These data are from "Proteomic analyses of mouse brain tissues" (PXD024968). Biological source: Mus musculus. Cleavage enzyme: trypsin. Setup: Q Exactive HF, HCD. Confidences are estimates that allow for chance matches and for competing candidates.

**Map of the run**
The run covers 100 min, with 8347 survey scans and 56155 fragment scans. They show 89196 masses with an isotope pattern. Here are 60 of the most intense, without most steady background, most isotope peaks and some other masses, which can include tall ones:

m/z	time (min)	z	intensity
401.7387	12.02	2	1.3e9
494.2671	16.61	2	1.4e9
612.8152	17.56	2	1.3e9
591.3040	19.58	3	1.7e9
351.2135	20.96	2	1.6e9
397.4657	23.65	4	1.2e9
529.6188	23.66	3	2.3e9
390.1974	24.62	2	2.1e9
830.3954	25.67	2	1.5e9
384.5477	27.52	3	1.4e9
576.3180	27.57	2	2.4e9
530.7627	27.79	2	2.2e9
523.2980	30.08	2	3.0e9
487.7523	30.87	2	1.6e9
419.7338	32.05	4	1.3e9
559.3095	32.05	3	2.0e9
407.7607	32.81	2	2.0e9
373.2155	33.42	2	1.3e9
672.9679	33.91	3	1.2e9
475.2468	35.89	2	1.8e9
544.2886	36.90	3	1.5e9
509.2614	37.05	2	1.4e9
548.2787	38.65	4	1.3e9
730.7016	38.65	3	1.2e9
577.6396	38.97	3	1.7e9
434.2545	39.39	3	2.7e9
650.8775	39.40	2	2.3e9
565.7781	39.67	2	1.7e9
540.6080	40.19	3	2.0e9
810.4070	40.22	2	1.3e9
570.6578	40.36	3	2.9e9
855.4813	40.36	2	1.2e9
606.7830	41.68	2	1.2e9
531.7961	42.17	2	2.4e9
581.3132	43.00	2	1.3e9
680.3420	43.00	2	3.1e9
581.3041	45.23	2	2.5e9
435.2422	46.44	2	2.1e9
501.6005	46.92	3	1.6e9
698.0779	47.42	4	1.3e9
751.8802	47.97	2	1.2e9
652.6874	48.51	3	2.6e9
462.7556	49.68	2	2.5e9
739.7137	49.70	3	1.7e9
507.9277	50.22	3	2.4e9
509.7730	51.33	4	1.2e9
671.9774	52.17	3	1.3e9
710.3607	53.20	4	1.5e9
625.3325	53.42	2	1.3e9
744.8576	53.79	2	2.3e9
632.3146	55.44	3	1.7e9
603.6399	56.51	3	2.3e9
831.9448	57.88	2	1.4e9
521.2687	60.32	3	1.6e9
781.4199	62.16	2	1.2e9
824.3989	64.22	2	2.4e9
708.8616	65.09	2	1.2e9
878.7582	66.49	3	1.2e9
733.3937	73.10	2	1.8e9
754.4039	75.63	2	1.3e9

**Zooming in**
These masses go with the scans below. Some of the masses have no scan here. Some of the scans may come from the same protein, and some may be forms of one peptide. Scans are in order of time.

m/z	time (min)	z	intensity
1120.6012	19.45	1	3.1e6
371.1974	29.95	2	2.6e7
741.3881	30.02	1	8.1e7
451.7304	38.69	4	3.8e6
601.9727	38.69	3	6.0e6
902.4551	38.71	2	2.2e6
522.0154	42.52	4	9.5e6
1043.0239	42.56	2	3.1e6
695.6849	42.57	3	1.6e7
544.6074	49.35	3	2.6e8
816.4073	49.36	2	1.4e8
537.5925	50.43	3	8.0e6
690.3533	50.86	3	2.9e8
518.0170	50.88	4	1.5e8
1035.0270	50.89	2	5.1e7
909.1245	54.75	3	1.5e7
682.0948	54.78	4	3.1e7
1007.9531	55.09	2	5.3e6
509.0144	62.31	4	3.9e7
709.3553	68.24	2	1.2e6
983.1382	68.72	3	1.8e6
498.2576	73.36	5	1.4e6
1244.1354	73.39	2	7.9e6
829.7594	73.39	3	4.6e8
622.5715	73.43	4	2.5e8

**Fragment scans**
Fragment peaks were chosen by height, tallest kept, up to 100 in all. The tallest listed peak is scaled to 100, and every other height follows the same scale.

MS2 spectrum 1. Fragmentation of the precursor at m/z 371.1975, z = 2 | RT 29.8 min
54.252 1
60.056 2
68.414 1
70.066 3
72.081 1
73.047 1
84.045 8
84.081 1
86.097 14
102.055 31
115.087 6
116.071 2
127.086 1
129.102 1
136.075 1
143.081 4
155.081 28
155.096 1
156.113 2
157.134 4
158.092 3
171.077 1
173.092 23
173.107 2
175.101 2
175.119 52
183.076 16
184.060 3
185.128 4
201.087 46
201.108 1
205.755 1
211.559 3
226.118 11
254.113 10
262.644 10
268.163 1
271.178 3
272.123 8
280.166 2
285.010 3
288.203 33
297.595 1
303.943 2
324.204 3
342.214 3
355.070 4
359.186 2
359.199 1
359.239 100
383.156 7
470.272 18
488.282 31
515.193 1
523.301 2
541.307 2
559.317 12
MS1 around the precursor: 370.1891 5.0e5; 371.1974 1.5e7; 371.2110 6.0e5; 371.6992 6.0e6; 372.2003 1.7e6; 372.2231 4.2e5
Potential peptides:
#1 [-17.0265]-QAAEAIR (confidence 0.99)
Matched peaks: 84.045: a1, 86.097: imm(L/I), 102.055: imm(E), 115.087: int AA-CO, 143.081: int AA, 155.081: a2, 157.134: int AI-CO, 158.092: y1-NH3, 173.092: int AE-CO, 175.119: y1, 183.076: b2, 185.128: int AI, 201.087: int AE, 226.118: a3, 254.113: b3, 271.178: y2-NH3, 272.123: int AAE, 280.166: y5^2, 288.203: y2, 342.214: y3-NH3, 359.239: y3, 383.156: b4, 470.272: y4-H2O, 488.282: y4, 541.307: y5-H2O, 559.317: y5

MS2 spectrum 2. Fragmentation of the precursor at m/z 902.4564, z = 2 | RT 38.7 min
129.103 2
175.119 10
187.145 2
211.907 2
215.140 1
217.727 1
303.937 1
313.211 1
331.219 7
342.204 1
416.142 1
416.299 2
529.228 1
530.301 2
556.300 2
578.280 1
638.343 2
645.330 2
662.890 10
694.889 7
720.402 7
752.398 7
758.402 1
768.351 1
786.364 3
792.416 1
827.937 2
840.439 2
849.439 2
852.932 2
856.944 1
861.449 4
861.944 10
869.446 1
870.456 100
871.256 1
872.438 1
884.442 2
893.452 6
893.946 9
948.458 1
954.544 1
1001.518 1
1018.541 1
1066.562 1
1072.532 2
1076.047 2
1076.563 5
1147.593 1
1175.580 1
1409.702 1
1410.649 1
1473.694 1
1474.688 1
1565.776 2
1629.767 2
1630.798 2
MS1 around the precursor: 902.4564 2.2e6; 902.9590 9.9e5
Potential peptides:
#1 GQDDLKEQLAM[+15.9949]VERR (confidence 0.99)
Matched peaks: 175.119: y1, 313.211: y2-H2O, 331.219: y2, 416.142: b4, 529.228: b5, 638.343: y10^2, 662.890: y11-CH4SO^2, 694.889: y11^2, 720.402: y12-CH4SO^2, 752.398: y12^2, 768.351: b7-H2O, 786.364: b7, 870.456: precursor-CH4SO^2, 893.452: precursor-H2O^2, 893.946: precursor-NH3^2, 954.544: y8-CH4SO, 1001.518: y8-NH3, 1018.541: y8, 1147.593: y9, 1473.694: b13, 1474.688: b13+i, 1629.767: b14

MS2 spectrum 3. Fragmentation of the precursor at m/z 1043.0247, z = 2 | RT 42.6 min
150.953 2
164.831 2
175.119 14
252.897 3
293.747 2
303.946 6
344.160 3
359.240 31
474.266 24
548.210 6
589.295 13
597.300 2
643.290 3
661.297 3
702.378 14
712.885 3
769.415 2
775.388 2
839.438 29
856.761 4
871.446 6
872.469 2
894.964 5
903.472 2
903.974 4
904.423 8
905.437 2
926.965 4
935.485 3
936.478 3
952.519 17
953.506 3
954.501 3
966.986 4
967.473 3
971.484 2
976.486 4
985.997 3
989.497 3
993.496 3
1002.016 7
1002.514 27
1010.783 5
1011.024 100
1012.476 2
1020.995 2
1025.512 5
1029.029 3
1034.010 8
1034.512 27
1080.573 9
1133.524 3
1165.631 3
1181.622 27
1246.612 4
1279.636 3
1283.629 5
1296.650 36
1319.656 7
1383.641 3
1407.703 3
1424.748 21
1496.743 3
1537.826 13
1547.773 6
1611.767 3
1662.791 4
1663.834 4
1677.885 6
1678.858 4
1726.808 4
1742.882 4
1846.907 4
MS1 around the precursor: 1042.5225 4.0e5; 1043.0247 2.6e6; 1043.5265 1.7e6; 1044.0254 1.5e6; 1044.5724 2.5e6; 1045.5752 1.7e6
Potential peptides:
#1 NTQGM[+15.9949]LKDTQLHLDDALR (confidence 0.99)
Matched peaks: 175.119: y1, 344.160: b3, 359.240: y3, 474.266: y4, 548.210: b5, 589.295: y5, 597.300: b6-CH4SO, 643.290: b6-H2O, 661.297: b6, 702.378: y6, 712.885: y12^2, 769.415: y13^2, 839.438: y7, 871.446: y15^2, 903.472: y16-CH4SO^2, 903.974: y16-CH4SO^2+i, 904.423: b8, 926.965: y16-NH3^2, 935.485: y16^2, 952.519: y8, 985.997: y17^2, 1011.024: precursor-CH4SO^2, 1034.010: precursor-H2O^2, 1034.512: precursor-NH3^2, 1080.573: y9, 1133.524: b10, 1181.622: y10, 1246.612: b11, 1279.636: y11-NH3, 1296.650: y11, 1407.703: y12-NH3, 1424.748: y12, 1496.743: b13, 1537.826: y13, 1547.773: b14-CH4SO, 1611.767: b14, 1677.885: y15-CH4SO, 1726.808: b15

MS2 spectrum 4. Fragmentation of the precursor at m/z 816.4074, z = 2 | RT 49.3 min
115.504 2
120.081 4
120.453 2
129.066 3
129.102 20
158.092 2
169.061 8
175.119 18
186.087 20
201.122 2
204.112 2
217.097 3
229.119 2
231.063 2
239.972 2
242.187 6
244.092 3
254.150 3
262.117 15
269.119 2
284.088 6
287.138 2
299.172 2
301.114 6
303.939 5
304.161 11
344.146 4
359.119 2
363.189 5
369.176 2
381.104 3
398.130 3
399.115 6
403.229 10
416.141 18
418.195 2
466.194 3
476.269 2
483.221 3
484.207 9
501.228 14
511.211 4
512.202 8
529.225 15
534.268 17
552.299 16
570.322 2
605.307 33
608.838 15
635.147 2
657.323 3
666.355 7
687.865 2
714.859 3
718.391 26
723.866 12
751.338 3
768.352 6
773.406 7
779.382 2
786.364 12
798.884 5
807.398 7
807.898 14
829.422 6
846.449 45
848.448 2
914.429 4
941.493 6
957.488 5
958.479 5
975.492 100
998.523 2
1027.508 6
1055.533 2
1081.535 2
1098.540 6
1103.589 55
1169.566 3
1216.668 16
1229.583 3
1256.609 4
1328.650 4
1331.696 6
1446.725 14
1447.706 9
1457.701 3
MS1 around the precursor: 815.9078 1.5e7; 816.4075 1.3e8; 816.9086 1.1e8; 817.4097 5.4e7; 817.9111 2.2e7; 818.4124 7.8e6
Compared with scan 2, this peptide measures about 172.10 Da lighter. Recurring here: scan 2's b4, b5, b7 and y1. Moved by the same mass, divided by the ion's charge: scan 2's b14 to 1457.701 (b13 here), y8 to 846.449 (y7 here), y9 to 975.492 (y8 here), y10^2 to 552.299 (y9^2 here), y11^2 to 608.838 (y10^2 here).
Potential peptides:
#1 GQDDLKEQLAMVER (confidence 0.99)
Matched peaks: 158.092: a2, 169.061: b2-NH3, 175.119: y1, 186.087: b2, 201.122: int DL-CO, 229.119: int DL, 231.063: int DD, 242.187: int LK, 244.092: int QD, 284.088: b3-NH3, 287.138: y2-NH3, 301.114: b3, 304.161: y2, 344.146: int DDL, 359.119: int QDD, 398.130: b4-H2O, 399.115: b4-NH3, 403.229: y3, 416.141: b4, 501.228: a5, 511.211: b5-H2O, 512.202: b5-NH3, 529.225: b5, 534.268: y4, 552.299: y9^2, 605.307: y5, 608.838: y10^2, 657.323: b6, 666.355: y11^2, 714.859: y12-H2O^2, 718.391: y6, 723.866: y12^2, 768.352: b7-H2O, 779.382: y13-NH3^2, 786.364: b7, 807.398: precursor-H2O^2, 807.898: precursor-NH3^2, 829.422: y7-NH3, 846.449: y7, 914.429: b8, 957.488: y8-H2O, 975.492: y8, 1027.508: b9, 1098.540: b10, 1103.589: y9, 1216.668: y10, 1229.583: b11, 1328.650: b12, 1331.696: y11, 1446.725: y12, 1457.701: b13
Looks chimeric with: FNISNGGPAPEAITDK (2+), giving 262.117: b2, 363.189: y3, 476.269: y4, 773.406: y7, 941.493: y9, 1055.533: y11, 1256.609: y13

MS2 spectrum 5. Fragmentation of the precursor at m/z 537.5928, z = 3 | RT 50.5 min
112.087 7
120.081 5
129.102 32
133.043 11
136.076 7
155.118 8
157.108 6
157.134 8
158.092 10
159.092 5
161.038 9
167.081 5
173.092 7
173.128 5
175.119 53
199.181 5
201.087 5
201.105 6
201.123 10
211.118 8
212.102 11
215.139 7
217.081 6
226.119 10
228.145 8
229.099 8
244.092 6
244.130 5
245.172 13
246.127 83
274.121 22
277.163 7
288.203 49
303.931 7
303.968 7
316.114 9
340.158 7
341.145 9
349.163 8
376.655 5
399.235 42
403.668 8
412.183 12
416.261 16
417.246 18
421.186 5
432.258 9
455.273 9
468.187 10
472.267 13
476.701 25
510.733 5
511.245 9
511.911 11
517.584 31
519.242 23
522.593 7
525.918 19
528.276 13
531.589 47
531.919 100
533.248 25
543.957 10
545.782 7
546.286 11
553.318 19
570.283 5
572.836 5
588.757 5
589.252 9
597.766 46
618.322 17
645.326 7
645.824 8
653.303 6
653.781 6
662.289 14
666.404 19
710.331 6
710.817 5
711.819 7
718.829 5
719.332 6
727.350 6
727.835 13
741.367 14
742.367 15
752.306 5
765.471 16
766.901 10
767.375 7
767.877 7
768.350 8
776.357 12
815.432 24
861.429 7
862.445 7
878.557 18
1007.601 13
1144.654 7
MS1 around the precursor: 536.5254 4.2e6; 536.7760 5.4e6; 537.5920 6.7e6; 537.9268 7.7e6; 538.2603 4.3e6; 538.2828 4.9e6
Potential peptides: none found

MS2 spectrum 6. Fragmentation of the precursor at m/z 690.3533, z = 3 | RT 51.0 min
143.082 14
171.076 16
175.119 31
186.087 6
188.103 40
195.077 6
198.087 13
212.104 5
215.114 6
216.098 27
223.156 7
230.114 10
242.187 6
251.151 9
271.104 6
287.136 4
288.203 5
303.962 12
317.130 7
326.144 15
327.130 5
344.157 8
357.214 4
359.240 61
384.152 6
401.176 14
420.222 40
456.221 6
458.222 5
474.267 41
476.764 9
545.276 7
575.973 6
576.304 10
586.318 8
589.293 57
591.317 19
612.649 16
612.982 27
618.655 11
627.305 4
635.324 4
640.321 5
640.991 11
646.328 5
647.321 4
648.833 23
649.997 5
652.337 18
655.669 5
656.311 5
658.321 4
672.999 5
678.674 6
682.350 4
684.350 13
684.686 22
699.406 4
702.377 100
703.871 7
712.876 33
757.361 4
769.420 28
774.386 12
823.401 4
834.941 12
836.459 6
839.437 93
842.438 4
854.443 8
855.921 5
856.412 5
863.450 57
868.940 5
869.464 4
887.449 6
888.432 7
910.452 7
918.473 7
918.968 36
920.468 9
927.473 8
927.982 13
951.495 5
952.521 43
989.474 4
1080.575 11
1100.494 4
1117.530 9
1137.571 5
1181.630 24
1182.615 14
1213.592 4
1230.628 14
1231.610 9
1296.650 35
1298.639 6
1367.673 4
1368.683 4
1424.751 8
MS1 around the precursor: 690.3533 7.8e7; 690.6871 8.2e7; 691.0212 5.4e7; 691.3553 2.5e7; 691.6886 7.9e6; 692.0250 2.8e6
Against scan 3, the neutral mass is about 16.00 Da lighter. Shared peaks include that scan's y7, y8, y9, y10, y11, y12, y12^2 and y13^2. Moved by the same mass, divided by the ion's charge: that scan's b8 to 888.432, b10 to 1117.530, y15^2 to 863.450, y16^2 to 927.473.
Potential peptides:
#1 NTQGMLKDTQLHLDDALR (confidence 0.99)
Matched peaks: 175.119: y1, 186.087: int QG, 188.103: a2, 198.087: b2-H2O, 212.104: int TQ-H2O, 216.098: b2, 223.156: int LH-CO, 230.114: int TQ, 242.187: int LK, 251.151: int LH, 287.136: int TQG, 288.203: y2, 317.130: int QGM, 326.144: b3-H2O, 327.130: b3-NH3, 344.157: b3, 357.214: int LKD, 359.240: y3, 384.152: b4-NH3, 401.176: b4, 420.222: y7^2, 458.222: int DTQL, 474.267: y4, 476.764: y8^2, 575.973: y15^3, 576.304: y15^3+i, 589.293: y5, 591.317: y10^2, 618.655: y16^3, 640.321: y11-NH3^2, 648.833: y11^2, 652.337: y17^3, 702.377: y6, 703.871: y12-H2O^2, 712.876: y12^2, 769.420: y13^2, 834.941: y14^2, 839.437: y7, 854.443: y15-H2O^2, 863.450: y15^2, 888.432: b8, 918.473: y16-H2O^2, 918.968: y16-NH3^2, 927.473: y16^2, 927.982: y16^2+i, 952.521: y8, 989.474: b9, 1080.575: y9, 1100.494: b10-NH3, 1117.530: b10, 1181.630: y10, 1213.592: b11-NH3, 1296.650: y11, 1367.673: b12, 1368.683: b12+i, 1424.751: y12

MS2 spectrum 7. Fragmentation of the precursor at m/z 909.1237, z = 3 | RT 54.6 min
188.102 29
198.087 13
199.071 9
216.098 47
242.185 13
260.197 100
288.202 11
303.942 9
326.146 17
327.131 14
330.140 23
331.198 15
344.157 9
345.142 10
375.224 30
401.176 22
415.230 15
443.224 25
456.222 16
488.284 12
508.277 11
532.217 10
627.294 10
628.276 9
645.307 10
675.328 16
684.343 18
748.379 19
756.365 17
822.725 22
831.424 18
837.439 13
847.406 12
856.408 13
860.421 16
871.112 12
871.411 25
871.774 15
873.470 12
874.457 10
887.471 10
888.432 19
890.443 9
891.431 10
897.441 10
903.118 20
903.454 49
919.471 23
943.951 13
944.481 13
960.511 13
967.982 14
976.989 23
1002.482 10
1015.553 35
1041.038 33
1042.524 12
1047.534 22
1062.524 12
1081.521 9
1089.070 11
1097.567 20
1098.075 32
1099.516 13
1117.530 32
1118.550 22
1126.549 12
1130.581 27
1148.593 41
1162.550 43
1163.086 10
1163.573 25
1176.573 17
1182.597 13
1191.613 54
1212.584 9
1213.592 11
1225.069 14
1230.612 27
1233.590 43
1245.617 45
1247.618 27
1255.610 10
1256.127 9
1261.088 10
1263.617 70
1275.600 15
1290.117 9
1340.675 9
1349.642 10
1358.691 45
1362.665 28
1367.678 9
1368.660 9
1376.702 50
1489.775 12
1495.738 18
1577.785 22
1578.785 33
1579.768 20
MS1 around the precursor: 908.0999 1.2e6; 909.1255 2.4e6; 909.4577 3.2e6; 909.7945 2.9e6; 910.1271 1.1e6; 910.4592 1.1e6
Relative to scan 6, this peptide measures about 656.31 Da heavier. Recurring here: that scan's b2, b3, b4, b8, b10 and b12. Shifted by that mass: scan 6's y1 to 831.424 (y7 here), y3 to 1015.553 (y9 here), y4 to 1130.581 (y10 here), y5 to 1245.617 (y11 here), y6 to 1358.691 (y12 here).
Potential peptides:
#1 NTQGMLKDTQLHLDDALRGQDDLK (confidence 0.99)
Matched peaks: 188.102: a2, 198.087: b2-H2O, 199.071: b2-NH3, 216.098: b2, 242.185: y2-H2O, 260.197: y2, 326.146: b3-H2O, 327.131: b3-NH3, 344.157: b3, 345.142: int DTQ, 375.224: y3, 401.176: b4, 508.277: y9^2, 532.217: b5, 627.294: b6-H2O, 628.276: b6-NH3, 645.307: b6, 675.328: y6, 684.343: b12^2, 748.379: y13^2, 756.365: b7-NH3, 831.424: y7, 847.406: b15-NH3^2, 860.421: y15-NH3^2, 871.112: y23^3, 871.411: b8-NH3, 888.432: b8, 891.431: b16^2, 903.118: precursor-H2O^3, 903.454: precursor-NH3^3, 919.471: y16^2, 967.982: y17-H2O^2, 976.989: y17^2, 1015.553: y9, 1041.038: y18^2, 1089.070: y19-NH3^2, 1097.567: y19^2, 1098.075: y19^2+i, 1099.516: b10-H2O, 1117.530: b10, 1118.550: b20^2, 1130.581: y10, 1163.086: y20^2, 1182.597: y21-H2O^2, 1191.613: y21^2, 1212.584: b11-H2O, 1213.592: b11-NH3, 1225.069: b22-NH3^2, 1230.612: b11, 1233.590: b22^2, 1245.617: y11, 1290.117: b23^2, 1340.675: y12-H2O, 1349.642: b12-H2O, 1358.691: y12, 1367.678: b12, 1495.738: y13, 1577.785: b14-H2O, 1578.785: b14-NH3

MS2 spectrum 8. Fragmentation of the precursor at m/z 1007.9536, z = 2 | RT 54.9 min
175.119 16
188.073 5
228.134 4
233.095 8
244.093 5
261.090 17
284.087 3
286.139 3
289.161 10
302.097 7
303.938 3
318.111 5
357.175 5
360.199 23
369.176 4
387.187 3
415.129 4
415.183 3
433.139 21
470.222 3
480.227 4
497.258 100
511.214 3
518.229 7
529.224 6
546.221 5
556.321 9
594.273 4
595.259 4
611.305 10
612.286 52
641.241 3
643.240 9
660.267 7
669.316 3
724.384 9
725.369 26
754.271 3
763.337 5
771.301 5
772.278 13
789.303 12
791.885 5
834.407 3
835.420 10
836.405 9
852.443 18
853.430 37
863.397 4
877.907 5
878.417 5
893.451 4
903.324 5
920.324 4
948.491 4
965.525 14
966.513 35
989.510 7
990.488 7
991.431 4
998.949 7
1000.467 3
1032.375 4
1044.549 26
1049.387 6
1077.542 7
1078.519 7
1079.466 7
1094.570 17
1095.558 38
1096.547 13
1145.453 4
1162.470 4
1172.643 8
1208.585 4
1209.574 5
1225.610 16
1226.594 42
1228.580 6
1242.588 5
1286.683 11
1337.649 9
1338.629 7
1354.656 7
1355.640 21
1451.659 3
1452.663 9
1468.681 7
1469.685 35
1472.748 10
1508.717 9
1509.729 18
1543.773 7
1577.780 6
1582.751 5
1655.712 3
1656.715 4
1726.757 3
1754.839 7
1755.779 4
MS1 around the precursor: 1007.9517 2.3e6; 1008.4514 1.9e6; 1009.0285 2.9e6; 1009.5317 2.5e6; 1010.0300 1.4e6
Potential peptides:
#1 MEGDLNEMEIQLN[+0.9840]HANR (confidence 0.98)
Matched peaks: 175.119: y1, 228.134: int LN, 233.095: a2, 244.093: int NE, 261.090: b2, 284.087: int EGD-H2O, 286.139: int GDL, 289.161: y2, 302.097: int EGD, 318.111: b3, 357.175: int LNE, 360.199: y3, 415.129: b4-H2O, 415.183: int EGDL, 433.139: b4, 480.227: y4-NH3, 497.258: y4, 518.229: a5, 546.221: b5, 595.259: y5-NH3, 612.286: y5, 643.240: b6-NH3, 660.267: b6, 669.316: y11-H2O^2, 725.369: y6, 771.301: b7-H2O, 772.278: b7-NH3, 789.303: b7, 791.885: y13^2, 836.405: y7-NH3, 853.430: y7, 877.907: y15^2, 903.324: b8-NH3, 966.513: y8, 998.949: precursor-H2O^2, 1032.375: b9-NH3, 1049.387: b9, 1077.542: y9-H2O, 1078.519: y9-NH3, 1095.558: y9, 1145.453: b10-NH3, 1162.470: b10, 1208.585: y10-H2O, 1209.574: y10-NH3, 1226.594: y10, 1337.649: y11-H2O, 1338.629: y11-NH3, 1355.640: y11, 1451.659: y12-H2O, 1452.663: y12-NH3, 1469.685: y12, 1582.751: y13, 1655.712: b14, 1656.715: b14+i, 1726.757: b15, 1754.839: y15

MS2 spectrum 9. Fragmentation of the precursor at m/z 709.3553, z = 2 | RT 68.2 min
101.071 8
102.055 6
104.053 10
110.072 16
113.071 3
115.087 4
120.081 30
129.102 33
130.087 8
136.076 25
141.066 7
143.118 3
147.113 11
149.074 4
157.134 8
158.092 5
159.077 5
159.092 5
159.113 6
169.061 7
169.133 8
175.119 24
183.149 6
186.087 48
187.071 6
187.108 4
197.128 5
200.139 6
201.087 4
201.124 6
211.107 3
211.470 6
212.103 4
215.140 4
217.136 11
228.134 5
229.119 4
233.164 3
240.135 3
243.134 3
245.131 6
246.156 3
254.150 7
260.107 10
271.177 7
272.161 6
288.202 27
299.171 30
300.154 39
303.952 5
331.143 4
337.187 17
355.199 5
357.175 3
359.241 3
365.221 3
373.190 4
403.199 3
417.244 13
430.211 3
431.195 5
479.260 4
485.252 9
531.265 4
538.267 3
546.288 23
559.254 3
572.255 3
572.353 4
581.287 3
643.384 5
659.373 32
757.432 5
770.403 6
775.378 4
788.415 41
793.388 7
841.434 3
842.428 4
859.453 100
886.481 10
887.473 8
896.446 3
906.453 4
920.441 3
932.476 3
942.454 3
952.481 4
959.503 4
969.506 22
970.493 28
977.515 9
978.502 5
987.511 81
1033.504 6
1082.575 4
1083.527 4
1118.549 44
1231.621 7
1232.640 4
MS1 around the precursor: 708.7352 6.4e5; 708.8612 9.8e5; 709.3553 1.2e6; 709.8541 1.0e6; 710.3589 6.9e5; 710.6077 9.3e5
Potential peptides:
#1 AN[+0.9840]LMQAEIEELR (confidence 0.70)
#2 ANLMQAEIEELR as its M+1 isotope (confidence 0.05)
#3 something unlisted (confidence 0.25)
Deamidation and a 13C precursor both add about 1 Da.
Matched peaks for the first candidate: 101.071: imm(Q), 102.055: imm(E), 104.053: imm(M), 158.092: y1-NH3, 159.077: a2, 169.061: b2-H2O, 175.119: y1, 187.071: b2, 201.087: int AE, 201.124: int N[+0.9840]L-CO, 215.140: int EI-CO, 217.136: int LM-CO, 229.119: int N[+0.9840]L, 243.134: int EI, 245.131: int LM, 260.107: int MQ, 271.177: y2-NH3, 272.161: a3, 288.202: y2, 300.154: b3, 331.143: int MQA, 373.190: int LMQ, 403.199: a4, 417.244: y3, 431.195: b4, 485.252: y8-H2O^2, 546.288: y4, 559.254: b5, 659.373: y5, 770.403: y6-H2O, 788.415: y6, 841.434: y7-H2O, 842.428: y7-NH3, 859.453: y7, 969.506: y8-H2O, 970.493: y8-NH3, 987.511: y8, 1118.549: y9

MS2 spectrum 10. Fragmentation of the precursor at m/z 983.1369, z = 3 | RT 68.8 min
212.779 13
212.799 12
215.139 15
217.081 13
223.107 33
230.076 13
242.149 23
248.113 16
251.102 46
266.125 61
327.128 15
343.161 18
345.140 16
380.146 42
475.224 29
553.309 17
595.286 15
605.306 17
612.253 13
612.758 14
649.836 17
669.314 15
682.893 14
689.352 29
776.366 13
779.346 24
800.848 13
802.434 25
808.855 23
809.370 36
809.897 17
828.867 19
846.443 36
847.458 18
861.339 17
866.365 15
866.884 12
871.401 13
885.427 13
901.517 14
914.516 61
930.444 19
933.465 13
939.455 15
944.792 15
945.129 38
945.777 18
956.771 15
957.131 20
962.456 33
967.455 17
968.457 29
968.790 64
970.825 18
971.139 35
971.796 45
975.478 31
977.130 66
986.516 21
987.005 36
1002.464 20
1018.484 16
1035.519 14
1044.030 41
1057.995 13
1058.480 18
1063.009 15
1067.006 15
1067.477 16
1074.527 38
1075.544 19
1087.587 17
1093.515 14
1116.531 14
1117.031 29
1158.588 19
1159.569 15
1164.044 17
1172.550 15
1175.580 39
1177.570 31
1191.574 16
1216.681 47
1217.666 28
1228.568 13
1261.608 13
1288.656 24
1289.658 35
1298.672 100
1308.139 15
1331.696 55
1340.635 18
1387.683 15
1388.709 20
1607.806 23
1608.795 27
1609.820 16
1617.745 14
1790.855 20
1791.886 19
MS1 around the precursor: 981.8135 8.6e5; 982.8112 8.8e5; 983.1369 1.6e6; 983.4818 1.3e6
Potential peptides:
#1 DTQLHLDDALRGQDDLKEQLAMVER and a potassium ion in place of a proton (+37.956 Da), position not fixed by the fragments (confidence 0.40)
#2 something unlisted (confidence 0.60)
Matched peaks: 217.081: b2, 327.128: b3-H2O, 345.140: b3, 595.286: b5, 605.306: y5, 808.855: b14^2, 846.443: y7, 861.339: b7, 866.365: b15^2, 944.792: y24^3, 945.129: y24^3+i, 977.130: precursor-H2O^3, 986.516: y17^2, 1035.519: y18-NH3^2, 1044.030: y18^2, 1216.681: y10, 1331.696: y11

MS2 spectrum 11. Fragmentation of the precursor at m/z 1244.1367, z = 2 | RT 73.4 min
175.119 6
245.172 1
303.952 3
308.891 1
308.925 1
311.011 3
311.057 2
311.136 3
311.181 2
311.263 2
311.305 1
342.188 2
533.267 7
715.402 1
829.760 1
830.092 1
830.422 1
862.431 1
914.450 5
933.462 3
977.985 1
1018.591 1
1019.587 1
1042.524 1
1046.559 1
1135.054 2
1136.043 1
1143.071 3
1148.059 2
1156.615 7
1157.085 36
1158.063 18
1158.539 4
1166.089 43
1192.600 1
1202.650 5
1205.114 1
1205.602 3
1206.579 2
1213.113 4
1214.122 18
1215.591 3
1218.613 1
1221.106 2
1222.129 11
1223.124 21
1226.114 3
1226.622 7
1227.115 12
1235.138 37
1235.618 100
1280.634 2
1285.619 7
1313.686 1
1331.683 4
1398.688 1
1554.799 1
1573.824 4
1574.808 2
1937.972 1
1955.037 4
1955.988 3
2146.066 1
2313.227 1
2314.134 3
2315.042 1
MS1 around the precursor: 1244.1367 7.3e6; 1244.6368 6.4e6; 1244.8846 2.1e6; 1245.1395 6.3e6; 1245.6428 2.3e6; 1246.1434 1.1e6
Potential peptides:
#1 RANLMQAEIEELRASLEQTER (confidence 0.99)
Matched peaks: 175.119: y1, 342.188: b3, 533.267: y4, 862.431: y7, 914.450: b8, 933.462: y8, 977.985: b17^2, 1148.059: b20-H2O^2, 1157.085: b20^2, 1166.089: y20^2, 1202.650: y10, 1235.138: precursor-H2O^2, 1235.618: precursor-NH3^2, 1285.619: b11, 1313.686: y11-H2O, 1331.683: y11, 1398.688: b12, 1554.799: b13, 1573.824: y13, 1937.972: b17-NH3, 1955.037: b17, 2146.066: y18, 2314.134: y20-NH3

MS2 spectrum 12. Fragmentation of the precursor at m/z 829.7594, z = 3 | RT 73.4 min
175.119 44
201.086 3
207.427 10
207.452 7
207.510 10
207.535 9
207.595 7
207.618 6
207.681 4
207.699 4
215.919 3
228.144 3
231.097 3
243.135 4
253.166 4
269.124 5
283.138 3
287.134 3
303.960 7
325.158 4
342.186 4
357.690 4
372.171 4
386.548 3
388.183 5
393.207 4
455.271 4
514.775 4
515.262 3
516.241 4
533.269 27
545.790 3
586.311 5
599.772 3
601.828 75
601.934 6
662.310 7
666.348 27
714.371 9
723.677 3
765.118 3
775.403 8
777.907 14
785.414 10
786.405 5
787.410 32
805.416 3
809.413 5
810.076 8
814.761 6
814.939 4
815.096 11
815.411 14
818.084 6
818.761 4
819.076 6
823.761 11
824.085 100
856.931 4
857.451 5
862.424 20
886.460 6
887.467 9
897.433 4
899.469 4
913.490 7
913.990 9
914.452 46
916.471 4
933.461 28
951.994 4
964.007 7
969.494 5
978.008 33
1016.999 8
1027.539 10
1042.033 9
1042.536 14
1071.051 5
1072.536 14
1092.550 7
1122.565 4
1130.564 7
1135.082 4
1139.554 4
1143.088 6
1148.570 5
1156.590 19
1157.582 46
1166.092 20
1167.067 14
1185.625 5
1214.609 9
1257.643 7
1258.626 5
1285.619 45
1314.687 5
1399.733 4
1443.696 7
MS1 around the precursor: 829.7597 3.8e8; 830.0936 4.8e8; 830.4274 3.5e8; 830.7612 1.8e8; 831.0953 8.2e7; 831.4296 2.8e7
Same neutral mass as scan 11, in a different charge state and at about the same time. The peaks in common include that scan's b3, b8, b11, y1, y4, y7, y8 and y20^2.
Potential peptides:
#1 RANLMQAEIEELRASLEQTER (confidence 0.99)
Matched peaks: 175.119: y1, 201.086: int AE, 228.144: b2, 231.097: int TE, 243.135: int EI, 287.134: y2-NH3, 325.158: b3-NH3, 342.186: b3, 357.690: b6^2, 388.183: y3-NH3, 393.207: b7^2, 455.271: b4, 515.262: y4-H2O, 516.241: y4-NH3, 533.269: y4, 586.311: b5, 601.828: y10^2, 662.310: y5, 666.348: y11^2, 714.371: b6, 775.403: y6, 777.907: b13^2, 785.414: b7, 787.410: y13^2, 823.761: precursor-H2O^3, 824.085: precursor-NH3^3, 856.931: b15^2, 862.424: y7, 886.460: a8, 887.467: y15^2, 897.433: b8-NH3, 913.490: b16^2, 913.990: b16^2+i, 914.452: b8, 933.461: y8, 969.494: b17-NH3^2, 978.008: b17^2, 1016.999: y17^2, 1027.539: b9, 1042.033: b18^2, 1042.536: b18^2+i, 1072.536: y9-NH3, 1092.550: b19^2, 1130.564: y19^2, 1139.554: b10-NH3, 1148.570: b20-NH3^2, 1156.590: b10, 1157.582: y20-NH3^2, 1166.092: y20^2, 1185.625: y10-NH3, 1285.619: b11, 1443.696: y12-NH3

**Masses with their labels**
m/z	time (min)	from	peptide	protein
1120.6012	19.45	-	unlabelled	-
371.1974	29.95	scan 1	[-17.0265]-QAAEAIR	Myh4
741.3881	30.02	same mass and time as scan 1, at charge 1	[-17.0265]-QAAEAIR	Myh4
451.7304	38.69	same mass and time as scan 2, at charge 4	GQDDLKEQLAM[+15.9949]VERR	Myh4
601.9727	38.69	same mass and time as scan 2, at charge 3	GQDDLKEQLAM[+15.9949]VERR	Myh4
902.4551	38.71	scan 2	GQDDLKEQLAM[+15.9949]VERR	Myh4
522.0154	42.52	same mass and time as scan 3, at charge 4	NTQGM[+15.9949]LKDTQLHLDDALR	Myh4
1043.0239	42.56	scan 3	NTQGM[+15.9949]LKDTQLHLDDALR	Myh4
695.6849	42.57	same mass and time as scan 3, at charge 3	NTQGM[+15.9949]LKDTQLHLDDALR	Myh4
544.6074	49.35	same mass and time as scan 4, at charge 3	GQDDLKEQLAMVER	Myh4
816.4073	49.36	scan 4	GQDDLKEQLAMVER	Myh4
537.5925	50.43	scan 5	unlabelled	-
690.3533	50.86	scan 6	NTQGMLKDTQLHLDDALR	Myh4
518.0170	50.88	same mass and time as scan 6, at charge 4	NTQGMLKDTQLHLDDALR	Myh4
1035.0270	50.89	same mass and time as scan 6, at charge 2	NTQGMLKDTQLHLDDALR	Myh4
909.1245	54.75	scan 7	NTQGMLKDTQLHLDDALRGQDDLK	Myh4
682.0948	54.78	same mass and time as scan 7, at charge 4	NTQGMLKDTQLHLDDALRGQDDLK	Myh4
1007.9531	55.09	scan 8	MEGDLNEMEIQLN[+0.9840]HANR	Myh4 (or a close relative)
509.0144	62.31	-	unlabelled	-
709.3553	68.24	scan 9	AN[+0.9840]LMQAEIEELR (uncertain)	Myh4, if the peptide is right
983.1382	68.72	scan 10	DTQLHLDDALRGQDDLKEQLAMVER, carrying a potassium ion in place of a proton (+37.956 Da) at an undetermined site (only a guess)	Myh4, if the peptide is right
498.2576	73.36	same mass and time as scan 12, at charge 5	RANLMQAEIEELRASLEQTER	Myh4
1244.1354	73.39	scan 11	RANLMQAEIEELRASLEQTER	Myh4
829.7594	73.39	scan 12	RANLMQAEIEELRASLEQTER	Myh4
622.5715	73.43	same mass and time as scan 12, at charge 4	RANLMQAEIEELRASLEQTER	Myh4

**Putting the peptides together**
- Scans 1, 2, 3, 4, 6, 7, 8, 11 and 12: 7 peptides of Myosin-4 (Myh4, Q5SX39). These scans cover residues 1622-1645 and 1649-1701 of its 1939 residues. 1 of the peptides could also come from a close relative. Scans 9 and 10 may belong here too.